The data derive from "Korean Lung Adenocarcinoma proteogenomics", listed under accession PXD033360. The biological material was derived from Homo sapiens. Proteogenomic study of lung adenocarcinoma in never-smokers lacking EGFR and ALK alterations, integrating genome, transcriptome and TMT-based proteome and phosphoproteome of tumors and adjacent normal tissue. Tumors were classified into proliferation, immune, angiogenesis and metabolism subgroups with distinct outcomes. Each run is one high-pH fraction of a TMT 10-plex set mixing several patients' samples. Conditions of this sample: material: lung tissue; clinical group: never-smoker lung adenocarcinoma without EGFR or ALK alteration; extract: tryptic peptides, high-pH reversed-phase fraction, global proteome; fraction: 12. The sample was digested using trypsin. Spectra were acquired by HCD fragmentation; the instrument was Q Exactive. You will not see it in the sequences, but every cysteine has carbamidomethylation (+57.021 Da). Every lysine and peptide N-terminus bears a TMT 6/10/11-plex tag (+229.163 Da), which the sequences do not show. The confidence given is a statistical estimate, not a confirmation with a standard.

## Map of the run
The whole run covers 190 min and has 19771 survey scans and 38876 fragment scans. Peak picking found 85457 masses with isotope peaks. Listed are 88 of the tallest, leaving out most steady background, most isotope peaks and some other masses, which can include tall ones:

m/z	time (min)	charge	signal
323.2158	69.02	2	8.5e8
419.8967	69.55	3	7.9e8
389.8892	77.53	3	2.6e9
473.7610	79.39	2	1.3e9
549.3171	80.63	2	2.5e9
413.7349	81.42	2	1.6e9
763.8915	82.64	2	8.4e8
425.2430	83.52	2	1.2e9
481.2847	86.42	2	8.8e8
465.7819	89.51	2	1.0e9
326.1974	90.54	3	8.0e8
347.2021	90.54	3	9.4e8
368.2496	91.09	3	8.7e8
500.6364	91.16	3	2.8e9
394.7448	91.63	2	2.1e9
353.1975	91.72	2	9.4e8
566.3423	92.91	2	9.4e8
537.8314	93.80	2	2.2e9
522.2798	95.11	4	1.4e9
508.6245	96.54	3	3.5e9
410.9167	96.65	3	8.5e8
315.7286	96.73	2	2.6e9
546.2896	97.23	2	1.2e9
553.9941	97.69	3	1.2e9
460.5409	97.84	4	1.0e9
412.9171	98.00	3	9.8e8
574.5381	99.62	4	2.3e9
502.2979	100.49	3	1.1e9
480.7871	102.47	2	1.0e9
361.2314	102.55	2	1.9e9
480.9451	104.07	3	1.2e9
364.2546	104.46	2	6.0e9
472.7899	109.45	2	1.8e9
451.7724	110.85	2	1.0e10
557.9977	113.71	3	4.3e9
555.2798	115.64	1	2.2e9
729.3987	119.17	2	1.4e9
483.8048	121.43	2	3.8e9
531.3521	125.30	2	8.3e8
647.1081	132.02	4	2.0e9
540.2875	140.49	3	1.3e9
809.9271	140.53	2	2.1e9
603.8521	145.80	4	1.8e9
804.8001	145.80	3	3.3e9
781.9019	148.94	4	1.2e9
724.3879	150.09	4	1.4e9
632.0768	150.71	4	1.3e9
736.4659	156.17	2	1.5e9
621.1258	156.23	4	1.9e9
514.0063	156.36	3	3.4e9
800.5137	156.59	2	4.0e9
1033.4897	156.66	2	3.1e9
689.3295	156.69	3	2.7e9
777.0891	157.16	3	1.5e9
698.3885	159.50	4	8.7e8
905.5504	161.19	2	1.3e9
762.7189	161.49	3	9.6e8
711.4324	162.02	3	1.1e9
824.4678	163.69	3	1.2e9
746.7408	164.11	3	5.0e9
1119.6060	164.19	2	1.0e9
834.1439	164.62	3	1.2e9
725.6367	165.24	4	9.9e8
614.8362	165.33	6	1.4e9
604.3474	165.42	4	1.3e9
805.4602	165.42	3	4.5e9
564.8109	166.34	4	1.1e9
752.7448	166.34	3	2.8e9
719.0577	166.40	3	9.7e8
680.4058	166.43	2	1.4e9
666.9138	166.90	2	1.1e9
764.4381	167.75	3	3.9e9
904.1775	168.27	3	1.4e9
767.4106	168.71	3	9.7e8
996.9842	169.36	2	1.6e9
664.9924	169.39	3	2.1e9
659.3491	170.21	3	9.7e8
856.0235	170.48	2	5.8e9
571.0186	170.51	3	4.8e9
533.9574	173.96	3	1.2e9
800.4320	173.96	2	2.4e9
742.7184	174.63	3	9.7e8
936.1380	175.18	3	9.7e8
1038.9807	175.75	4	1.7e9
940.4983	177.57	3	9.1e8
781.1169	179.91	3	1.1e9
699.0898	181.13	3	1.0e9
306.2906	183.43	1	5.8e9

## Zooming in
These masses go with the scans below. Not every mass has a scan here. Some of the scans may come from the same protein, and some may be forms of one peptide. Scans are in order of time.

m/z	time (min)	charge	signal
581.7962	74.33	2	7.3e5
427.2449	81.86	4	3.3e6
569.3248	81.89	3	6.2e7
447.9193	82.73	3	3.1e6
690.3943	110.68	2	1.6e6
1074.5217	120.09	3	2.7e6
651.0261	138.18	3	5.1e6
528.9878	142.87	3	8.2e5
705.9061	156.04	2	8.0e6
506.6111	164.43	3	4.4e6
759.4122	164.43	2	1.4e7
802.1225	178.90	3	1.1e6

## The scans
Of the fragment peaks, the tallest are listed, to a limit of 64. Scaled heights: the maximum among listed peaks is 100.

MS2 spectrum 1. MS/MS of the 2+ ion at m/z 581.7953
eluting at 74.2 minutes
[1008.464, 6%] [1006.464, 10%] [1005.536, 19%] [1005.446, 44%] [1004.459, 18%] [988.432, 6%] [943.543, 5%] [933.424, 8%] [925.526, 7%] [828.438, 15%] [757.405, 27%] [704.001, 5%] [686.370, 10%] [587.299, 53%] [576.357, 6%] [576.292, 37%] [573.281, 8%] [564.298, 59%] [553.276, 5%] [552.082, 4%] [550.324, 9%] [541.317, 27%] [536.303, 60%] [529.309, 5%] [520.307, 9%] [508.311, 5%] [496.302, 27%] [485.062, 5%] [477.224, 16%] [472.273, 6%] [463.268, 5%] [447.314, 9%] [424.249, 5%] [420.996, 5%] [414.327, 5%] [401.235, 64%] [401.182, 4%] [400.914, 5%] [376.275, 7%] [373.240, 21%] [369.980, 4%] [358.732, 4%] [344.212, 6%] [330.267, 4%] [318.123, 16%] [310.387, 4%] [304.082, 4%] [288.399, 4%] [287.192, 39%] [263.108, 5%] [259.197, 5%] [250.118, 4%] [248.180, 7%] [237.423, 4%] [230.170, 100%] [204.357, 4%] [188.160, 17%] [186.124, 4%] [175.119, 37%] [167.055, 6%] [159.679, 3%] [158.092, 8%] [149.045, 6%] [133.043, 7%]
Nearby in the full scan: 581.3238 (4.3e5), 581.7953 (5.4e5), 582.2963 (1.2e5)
Assignments:
- 133.043: imm(C(cam))
- 158.092: y1-NH3
- 175.119: y1
- 230.170: intact tag
- 318.123: y2-NH3
- 344.212: b1
- 472.273: b2
- 477.224: y4
- 573.281: prec-NH3^2
- 576.292: y5
- 587.299: b3
- 686.370: b4
- 757.405: b5
- 828.438: b6
Plausible peptides: {"NQDVAACR": "secure, 99%"}

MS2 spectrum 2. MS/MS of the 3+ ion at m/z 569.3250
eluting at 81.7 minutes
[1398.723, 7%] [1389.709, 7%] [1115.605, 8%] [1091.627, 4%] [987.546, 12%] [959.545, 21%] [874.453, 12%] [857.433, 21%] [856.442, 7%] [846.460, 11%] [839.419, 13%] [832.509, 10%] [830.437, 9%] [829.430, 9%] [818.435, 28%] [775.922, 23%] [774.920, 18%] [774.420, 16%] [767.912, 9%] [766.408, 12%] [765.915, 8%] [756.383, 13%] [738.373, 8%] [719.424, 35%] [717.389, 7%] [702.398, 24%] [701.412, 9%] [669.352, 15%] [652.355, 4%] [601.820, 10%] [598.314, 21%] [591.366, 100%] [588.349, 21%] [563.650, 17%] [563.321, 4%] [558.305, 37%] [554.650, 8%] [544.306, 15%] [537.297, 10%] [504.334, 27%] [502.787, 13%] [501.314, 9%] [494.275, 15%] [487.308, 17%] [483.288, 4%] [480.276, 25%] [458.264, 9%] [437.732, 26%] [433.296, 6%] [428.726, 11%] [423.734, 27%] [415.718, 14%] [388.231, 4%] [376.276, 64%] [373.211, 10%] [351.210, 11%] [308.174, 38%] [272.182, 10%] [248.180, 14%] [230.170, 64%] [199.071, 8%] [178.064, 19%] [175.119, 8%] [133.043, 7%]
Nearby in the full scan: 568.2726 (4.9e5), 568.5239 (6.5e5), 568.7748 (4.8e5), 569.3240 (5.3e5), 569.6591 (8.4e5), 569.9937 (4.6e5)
Assignments:
- 230.170: intact tag
- 308.174: b3^2
- 351.210: y4-H2O^2
- 373.211: ASTL internal
- 376.276: y1
- 428.726: b6-H2O^2
- 437.732: b6^2
- 483.288: b2-NH3
- 487.308: y2-NH3
- 494.275: b7^2
- 504.334: y2
- 558.305: b8^2
- 563.321: prec-H2O^3
- 563.650: prec-NH3^3
- 591.366: y3
- 598.314: b3-NH3
- 601.820: b9^2
- 669.352: b4-NH3
- 701.412: y4-H2O
- 702.398: y4-NH3
- 719.424: y4
- 756.383: b5-NH3
- 832.509: y5
- 846.460: a6
- 856.442: b6-H2O
- 857.433: b6-NH3
- 874.453: b6
- 959.545: a7
- 987.546: b7
- 1091.627: y8
- 1115.605: b8
Plausible peptides: {"NRDASTLQSQK": "secure, 99%"}

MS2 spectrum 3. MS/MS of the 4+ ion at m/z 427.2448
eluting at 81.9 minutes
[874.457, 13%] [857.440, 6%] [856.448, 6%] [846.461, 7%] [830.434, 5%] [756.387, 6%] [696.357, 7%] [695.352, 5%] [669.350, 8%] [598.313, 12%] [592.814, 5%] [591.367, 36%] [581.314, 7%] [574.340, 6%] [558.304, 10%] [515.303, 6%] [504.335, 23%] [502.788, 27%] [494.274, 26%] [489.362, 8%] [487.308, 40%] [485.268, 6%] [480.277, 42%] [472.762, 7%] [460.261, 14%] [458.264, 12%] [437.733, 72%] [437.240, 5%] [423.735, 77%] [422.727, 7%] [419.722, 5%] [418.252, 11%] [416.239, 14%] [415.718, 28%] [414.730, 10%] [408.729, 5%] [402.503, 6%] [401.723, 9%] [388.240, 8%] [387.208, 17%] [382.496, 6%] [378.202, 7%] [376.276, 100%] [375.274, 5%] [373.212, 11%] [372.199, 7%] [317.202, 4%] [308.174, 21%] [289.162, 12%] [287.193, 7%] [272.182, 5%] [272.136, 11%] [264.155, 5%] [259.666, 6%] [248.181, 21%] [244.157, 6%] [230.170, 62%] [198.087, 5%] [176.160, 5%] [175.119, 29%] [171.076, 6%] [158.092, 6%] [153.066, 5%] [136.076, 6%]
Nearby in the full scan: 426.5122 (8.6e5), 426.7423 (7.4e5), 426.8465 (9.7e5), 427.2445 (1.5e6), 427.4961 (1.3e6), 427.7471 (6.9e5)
Same neutral mass as scan 2, in a different charge state and at about the same time. The peaks in common include that scan's b3^2, b6, b6^2, b7^2, b8^2, y1, y2 and y3.
Assignments:
- 230.170: intact tag
- 244.157: y2-NH3^2
- 272.136: RD internal
- 308.174: b3^2
- 376.276: y1
- 378.202: b5-H2O^2
- 387.208: b5^2
- 437.733: b6^2
- 485.268: b7-H2O^2
- 487.308: y2-NH3
- 494.274: b7^2
- 504.335: y2
- 558.304: b8^2
- 574.340: y3-NH3
- 591.367: y3
- 592.814: b9-H2O^2
- 598.313: b3-NH3
- 669.350: b4-NH3
- 756.387: b5-NH3
- 846.461: a6
- 856.448: b6-H2O
- 874.457: b6
Plausible peptides: {"NRDASTLQSQK": "secure, 99%"}

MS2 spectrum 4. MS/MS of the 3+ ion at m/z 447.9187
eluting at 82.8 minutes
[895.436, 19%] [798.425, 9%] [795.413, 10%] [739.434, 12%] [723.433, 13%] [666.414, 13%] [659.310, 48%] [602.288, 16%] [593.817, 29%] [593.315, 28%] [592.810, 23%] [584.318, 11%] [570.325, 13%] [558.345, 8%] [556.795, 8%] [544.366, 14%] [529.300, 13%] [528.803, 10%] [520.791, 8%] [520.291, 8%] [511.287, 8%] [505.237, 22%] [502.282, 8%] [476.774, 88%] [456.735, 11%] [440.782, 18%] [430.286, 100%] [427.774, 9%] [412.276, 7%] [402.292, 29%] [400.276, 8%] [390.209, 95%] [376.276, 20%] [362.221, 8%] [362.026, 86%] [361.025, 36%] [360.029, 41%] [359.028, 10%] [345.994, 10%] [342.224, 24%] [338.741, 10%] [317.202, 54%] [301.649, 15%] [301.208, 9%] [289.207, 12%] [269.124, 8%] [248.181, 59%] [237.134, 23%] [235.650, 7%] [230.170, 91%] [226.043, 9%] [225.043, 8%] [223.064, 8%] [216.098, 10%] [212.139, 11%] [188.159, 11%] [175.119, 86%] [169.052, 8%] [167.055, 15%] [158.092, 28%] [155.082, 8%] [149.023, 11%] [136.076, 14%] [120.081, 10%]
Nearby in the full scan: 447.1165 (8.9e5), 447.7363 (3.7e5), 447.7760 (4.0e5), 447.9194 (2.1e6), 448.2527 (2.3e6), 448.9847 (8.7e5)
Assignments:
- 155.082: GP internal
- 158.092: y1-NH3
- 175.119: y1
- 216.098: SQ internal
- 230.170: intact tag
- 289.207: a1
- 301.649: y5^2
- 317.202: b1
- 342.224: b4^2
- 362.221: b5-NH3^2
- 390.209: y3
- 402.292: a2
- 412.276: b2-H2O
- 430.286: b2
- 456.735: y8^2
- 476.774: b7^2
- 505.237: y4
- 511.287: b8-H2O^2
- 520.291: b8^2
- 520.791: b8^2+i
- 584.318: b9^2
- 602.288: y5
- 659.310: y6
- 666.414: b4-NH3
- 723.433: b5-NH3
- 895.436: y8-NH3
Plausible peptides: {"SLPRGPDSQR": "secure, 99%"}

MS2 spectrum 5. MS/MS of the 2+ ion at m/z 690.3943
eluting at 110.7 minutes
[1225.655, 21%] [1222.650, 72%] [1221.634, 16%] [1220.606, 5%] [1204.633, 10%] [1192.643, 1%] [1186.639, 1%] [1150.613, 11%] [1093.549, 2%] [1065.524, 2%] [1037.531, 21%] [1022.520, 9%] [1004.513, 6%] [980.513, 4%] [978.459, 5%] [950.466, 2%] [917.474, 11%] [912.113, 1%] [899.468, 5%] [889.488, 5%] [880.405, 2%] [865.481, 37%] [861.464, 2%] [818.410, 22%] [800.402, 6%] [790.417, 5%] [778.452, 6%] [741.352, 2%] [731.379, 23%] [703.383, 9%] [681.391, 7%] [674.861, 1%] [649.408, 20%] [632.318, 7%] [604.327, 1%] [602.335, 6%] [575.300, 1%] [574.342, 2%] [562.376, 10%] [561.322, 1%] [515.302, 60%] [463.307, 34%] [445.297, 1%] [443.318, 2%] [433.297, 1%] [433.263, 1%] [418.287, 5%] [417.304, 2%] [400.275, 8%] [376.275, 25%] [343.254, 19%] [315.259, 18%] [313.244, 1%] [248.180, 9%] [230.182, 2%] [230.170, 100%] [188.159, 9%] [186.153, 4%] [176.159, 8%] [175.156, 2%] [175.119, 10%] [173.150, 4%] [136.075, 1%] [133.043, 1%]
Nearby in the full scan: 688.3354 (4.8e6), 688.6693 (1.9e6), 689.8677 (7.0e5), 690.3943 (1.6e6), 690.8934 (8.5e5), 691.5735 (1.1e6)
Assignments:
- 230.170: intact tag
- 315.259: a1
- 343.254: b1
- 376.275: y1
- 400.275: b2
- 445.297: y2-H2O
- 463.307: y2
- 515.302: b3
- 562.376: y3
- 574.342: a4
- 602.335: b4
- 649.408: y4
- 681.391: prec-H2O^2
- 703.383: a5
- 731.379: b5
- 778.452: y5
- 790.417: a6
- 800.402: b6-H2O
- 818.410: b6
- 865.481: y6
- 889.488: a7
- 899.468: b7-H2O
- 917.474: b7
- 980.513: y7
- 1004.513: b8
- 1037.531: y8
Plausible peptides: {"LGDSESVSK": "secure, 99%"}

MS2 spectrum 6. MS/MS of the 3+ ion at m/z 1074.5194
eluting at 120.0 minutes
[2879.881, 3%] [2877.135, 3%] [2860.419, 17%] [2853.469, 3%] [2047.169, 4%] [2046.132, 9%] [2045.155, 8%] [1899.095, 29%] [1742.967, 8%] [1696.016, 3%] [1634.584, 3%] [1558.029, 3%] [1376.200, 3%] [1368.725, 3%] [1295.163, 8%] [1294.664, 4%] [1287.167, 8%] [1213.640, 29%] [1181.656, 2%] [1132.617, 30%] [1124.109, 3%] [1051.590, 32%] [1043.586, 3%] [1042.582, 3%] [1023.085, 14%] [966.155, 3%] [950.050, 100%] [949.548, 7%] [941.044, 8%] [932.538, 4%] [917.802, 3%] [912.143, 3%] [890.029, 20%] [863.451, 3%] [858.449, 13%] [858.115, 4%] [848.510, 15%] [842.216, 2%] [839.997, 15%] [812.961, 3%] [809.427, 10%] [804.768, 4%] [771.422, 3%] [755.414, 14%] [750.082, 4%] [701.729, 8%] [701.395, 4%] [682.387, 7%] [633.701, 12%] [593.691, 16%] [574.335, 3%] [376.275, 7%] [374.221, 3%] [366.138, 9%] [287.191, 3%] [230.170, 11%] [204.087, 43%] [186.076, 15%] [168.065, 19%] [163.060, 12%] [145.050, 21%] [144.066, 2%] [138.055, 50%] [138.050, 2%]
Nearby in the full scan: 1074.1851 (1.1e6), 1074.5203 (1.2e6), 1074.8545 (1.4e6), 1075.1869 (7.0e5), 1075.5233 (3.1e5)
Assignments: none
Plausible peptides: unassigned

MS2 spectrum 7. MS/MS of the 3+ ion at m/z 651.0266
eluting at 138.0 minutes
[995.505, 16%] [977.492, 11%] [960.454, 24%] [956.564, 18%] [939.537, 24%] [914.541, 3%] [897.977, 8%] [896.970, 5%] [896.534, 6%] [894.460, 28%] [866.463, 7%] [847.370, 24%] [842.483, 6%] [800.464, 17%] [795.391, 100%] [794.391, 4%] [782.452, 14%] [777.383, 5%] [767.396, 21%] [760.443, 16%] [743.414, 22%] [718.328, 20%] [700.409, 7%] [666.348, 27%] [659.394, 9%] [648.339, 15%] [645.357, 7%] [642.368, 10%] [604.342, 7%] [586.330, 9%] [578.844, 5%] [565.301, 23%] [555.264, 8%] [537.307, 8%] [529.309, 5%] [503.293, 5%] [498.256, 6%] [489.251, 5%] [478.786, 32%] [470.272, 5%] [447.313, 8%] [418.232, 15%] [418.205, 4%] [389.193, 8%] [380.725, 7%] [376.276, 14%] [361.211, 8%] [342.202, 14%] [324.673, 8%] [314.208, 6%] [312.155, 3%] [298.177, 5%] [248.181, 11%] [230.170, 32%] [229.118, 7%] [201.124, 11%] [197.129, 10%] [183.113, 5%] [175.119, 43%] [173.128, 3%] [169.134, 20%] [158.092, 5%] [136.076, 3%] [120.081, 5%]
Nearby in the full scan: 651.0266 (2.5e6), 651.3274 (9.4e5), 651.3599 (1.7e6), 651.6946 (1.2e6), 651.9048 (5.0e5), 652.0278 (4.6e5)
Assignments:
- 120.081: imm(F)
- 158.092: y1-NH3
- 169.134: PV-CO internal
- 173.128: VT-CO internal
- 175.119: y1
- 183.113: VT-H2O internal
- 197.129: PV internal
- 201.124: VT internal
- 229.118: EV internal
- 230.170: intact tag
- 298.177: VTP internal
- 361.211: b1
- 380.725: y7^2
- 418.232: b2
- 470.272: y9-NH3^2
- 478.786: y9^2
- 529.309: y10^2
- 537.307: a3
- 565.301: b3
- 578.844: y11^2
- 642.368: y6-NH3
- 645.357: prec-NH3^3
- 648.339: b4-H2O
- 659.394: y6
- 666.348: b4
- 743.414: y7-NH3
- 760.443: y7
- 767.396: a5
- 777.383: b5-H2O
- 795.391: b5
- 842.483: y8-NH3
- 866.463: a6
- 894.460: b6
- 939.537: y9-NH3
- 956.564: y9
- 977.492: b7-H2O
- 995.505: b7
Plausible peptides: {"MGFTEVTPVTGASLRR": "secure, 99%"}

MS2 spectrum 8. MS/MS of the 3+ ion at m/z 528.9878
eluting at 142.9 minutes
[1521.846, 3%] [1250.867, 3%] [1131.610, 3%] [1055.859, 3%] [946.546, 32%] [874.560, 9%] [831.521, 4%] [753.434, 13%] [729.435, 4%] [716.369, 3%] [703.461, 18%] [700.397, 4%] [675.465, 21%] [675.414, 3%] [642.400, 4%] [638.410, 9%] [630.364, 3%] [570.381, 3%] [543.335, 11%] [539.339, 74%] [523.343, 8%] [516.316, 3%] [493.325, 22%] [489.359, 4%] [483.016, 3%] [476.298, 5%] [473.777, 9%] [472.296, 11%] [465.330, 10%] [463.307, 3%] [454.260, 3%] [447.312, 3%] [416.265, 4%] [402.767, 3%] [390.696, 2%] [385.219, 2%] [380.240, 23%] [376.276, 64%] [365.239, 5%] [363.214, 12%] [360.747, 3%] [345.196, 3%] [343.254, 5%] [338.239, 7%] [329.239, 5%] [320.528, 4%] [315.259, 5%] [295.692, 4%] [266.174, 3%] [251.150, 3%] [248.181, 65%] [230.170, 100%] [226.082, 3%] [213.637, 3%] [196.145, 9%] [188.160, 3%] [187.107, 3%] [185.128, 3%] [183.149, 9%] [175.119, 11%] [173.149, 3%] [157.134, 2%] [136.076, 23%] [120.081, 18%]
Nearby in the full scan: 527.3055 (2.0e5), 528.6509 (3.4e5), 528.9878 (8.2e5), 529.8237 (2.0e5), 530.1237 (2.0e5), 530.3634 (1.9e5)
Assignments:
- 136.076: imm(Y)
- 230.170: intact tag
- 376.276: y1
- 416.265: b3^2
- 473.777: b4^2
- 539.339: y2
- 638.410: y3
- 753.434: y4
- 831.521: b3
- 946.546: b4
Plausible peptides: {"KPM(ox)DVYK isolated at M+1": "favoured, 80%", "KP(ox)MDVYK isolated at M+1": "outside chance, 10%"}
The doubt is over which residue is modified.

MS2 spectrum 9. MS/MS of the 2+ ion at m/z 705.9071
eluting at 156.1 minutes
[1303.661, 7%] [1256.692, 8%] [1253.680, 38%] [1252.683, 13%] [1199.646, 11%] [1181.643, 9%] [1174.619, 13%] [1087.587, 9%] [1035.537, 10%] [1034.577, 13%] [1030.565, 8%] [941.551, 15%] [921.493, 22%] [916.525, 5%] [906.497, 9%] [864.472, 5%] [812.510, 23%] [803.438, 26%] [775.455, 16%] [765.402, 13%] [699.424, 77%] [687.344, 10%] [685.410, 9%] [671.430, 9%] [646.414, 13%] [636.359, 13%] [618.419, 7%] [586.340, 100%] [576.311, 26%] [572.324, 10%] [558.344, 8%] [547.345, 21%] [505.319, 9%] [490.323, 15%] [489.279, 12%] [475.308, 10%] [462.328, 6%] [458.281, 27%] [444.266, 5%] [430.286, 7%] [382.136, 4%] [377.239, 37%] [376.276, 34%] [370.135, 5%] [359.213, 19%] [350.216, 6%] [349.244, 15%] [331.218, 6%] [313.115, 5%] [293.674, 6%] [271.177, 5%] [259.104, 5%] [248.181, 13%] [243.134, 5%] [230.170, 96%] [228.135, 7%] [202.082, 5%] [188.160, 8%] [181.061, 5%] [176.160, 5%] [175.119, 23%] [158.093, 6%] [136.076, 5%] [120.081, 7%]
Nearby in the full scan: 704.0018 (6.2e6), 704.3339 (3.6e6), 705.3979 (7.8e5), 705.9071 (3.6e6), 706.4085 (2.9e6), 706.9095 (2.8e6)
Assignments:
- 120.081: imm(F)
- 230.170: intact tag
- 349.244: a1
- 376.276: y1
- 377.239: b1
- 462.328: a2
- 490.323: b2
- 505.319: y2
- 547.345: b3
- 618.419: a4
- 636.359: y3
- 646.414: b4
- 765.402: y4
- 775.455: b5
- 864.472: y5
- 906.497: b6
- 921.493: y6
- 1034.577: y7
- 1035.537: b7
Plausible peptides: {"FLGVEMEK": "secure, 99%"}

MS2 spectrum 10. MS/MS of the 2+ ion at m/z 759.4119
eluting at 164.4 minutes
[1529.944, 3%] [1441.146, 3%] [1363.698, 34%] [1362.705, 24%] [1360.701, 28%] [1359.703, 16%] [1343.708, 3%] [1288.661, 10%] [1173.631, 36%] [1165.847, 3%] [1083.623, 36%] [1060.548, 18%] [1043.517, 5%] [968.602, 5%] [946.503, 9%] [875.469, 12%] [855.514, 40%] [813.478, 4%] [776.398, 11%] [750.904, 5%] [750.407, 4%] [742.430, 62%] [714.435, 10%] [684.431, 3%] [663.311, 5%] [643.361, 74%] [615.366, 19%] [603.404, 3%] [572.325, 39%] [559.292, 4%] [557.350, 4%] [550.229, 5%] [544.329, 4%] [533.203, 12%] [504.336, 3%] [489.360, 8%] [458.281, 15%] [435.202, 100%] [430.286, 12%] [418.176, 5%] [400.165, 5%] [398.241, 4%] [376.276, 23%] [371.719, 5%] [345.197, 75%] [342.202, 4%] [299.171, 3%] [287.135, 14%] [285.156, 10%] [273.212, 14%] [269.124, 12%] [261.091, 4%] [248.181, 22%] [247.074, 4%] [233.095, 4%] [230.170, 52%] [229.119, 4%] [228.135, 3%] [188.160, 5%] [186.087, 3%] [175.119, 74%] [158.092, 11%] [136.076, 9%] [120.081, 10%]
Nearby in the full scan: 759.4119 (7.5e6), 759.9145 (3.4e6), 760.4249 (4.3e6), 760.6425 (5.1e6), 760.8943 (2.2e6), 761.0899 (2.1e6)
Assignments:
- 158.092: y1-NH3
- 175.119: y1
- 186.087: NA internal
- 228.135: IN internal
- 229.119: ID internal
- 230.170: intact tag
- 233.095: ME-CO internal
- 247.074: DM internal
- 261.091: ME internal
- 285.156: NAV internal
- 287.135: y2-NH3
- 299.171: INA internal
- 342.202: LID internal
- 345.197: b1
- 398.241: INAV internal
- 418.176: y3-NH3
- 430.286: a2
- 435.202: y3
- 458.281: b2
- 533.203: y4-NH3
- 544.329: a3
- 550.229: y4
- 572.325: b3
- 615.366: a4
- 643.361: b4
- 663.311: y5
- 714.435: a5
- 742.430: b5
- 750.407: prec-H2O^2
- 750.904: prec-NH3^2
- 776.398: y6
- 855.514: b6
- 875.469: y7
- 946.503: y8
- 968.602: b7
- 1043.517: y9-NH3
- 1060.548: y9
- 1083.623: b8
- 1173.631: y10
- 1343.708: b10
Plausible peptides: {"DINAVLIDMER": "secure, 99%"}

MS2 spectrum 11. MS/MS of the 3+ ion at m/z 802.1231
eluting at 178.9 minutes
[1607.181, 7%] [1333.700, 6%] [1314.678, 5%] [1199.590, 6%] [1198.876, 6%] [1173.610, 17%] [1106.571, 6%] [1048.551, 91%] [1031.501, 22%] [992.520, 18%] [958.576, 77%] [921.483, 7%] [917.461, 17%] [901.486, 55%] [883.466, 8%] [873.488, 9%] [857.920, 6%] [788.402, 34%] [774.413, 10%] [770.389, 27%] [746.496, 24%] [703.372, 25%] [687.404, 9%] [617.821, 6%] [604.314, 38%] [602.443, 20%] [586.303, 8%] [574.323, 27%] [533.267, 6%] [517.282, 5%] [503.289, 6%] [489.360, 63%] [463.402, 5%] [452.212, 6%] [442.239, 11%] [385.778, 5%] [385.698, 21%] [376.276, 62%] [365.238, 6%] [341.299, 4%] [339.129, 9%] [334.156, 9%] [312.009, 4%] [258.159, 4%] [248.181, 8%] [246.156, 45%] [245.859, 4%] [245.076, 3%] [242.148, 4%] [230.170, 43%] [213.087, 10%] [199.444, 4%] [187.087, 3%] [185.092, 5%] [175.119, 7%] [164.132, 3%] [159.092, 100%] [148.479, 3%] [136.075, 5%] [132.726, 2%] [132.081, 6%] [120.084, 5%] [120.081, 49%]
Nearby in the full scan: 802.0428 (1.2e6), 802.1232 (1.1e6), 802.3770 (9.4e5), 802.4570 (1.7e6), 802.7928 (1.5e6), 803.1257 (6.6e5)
Assignments:
- 120.081: imm(F)
- 159.092: imm(W)
- 185.092: SP internal
- 213.087: PD internal
- 230.170: intact tag
- 334.156: FW internal
- 365.238: y5-NH3^2
- 376.276: y1
- 489.360: y2
- 517.282: b3
- 586.303: b4-H2O
- 602.443: y3
- 604.314: b4
- 746.496: y5
- 770.389: b6-H2O
- 788.402: b6
- 873.488: a7
- 883.466: b7-H2O
- 901.486: b7
- 958.576: y7
- 1048.551: b8
- 1333.700: b10
Plausible peptides: {"ASESPSIFWVLPDGSILK": "secure, 99%"}

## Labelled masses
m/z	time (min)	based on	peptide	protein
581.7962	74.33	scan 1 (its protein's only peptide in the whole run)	NQDVAACR	C2orf72 (rests on one peptide)
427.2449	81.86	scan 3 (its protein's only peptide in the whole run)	NRDASTLQSQK	HMGN4 (rests on one peptide)
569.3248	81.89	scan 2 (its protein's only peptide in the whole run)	NRDASTLQSQK	HMGN4 (rests on one peptide)
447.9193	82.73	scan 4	SLPRGPDSQR	MXRA5
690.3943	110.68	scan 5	LGDSESVSK	IQGAP2
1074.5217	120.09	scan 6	unknown	-
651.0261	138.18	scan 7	MGFTEVTPVTGASLRR	ADAR
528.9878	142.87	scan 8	KPM(ox)DVYK isolated at M+1 (site uncertain)	MXRA5
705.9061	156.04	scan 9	FLGVEMEK	IQGAP2
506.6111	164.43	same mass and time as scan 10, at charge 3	DINAVLIDMER	ADAR
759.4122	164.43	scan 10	DINAVLIDMER	ADAR
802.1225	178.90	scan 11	ASESPSIFWVLPDGSILK	MXRA5

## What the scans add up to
- Scans 4, 8 and 11: 3 peptides of Matrix-remodeling-associated protein 5 (MXRA5, Q9NR99). These scans cover residues 338-344, 505-522 and 1585-1594 of its 2828 residues.
- Scans 5 and 9: 2 peptides of Ras GTPase-activating-like protein IQGAP2 (IQGAP2, Q13576). These scans cover residues 506-514 and 1525-1532 of its 1575 residues.
- Scans 7 and 10: 2 peptides of Double-stranded RNA-specific adenosine deaminase (ADAR, P55265). These scans cover residues 329-339 and 802-817 of its 1226 residues.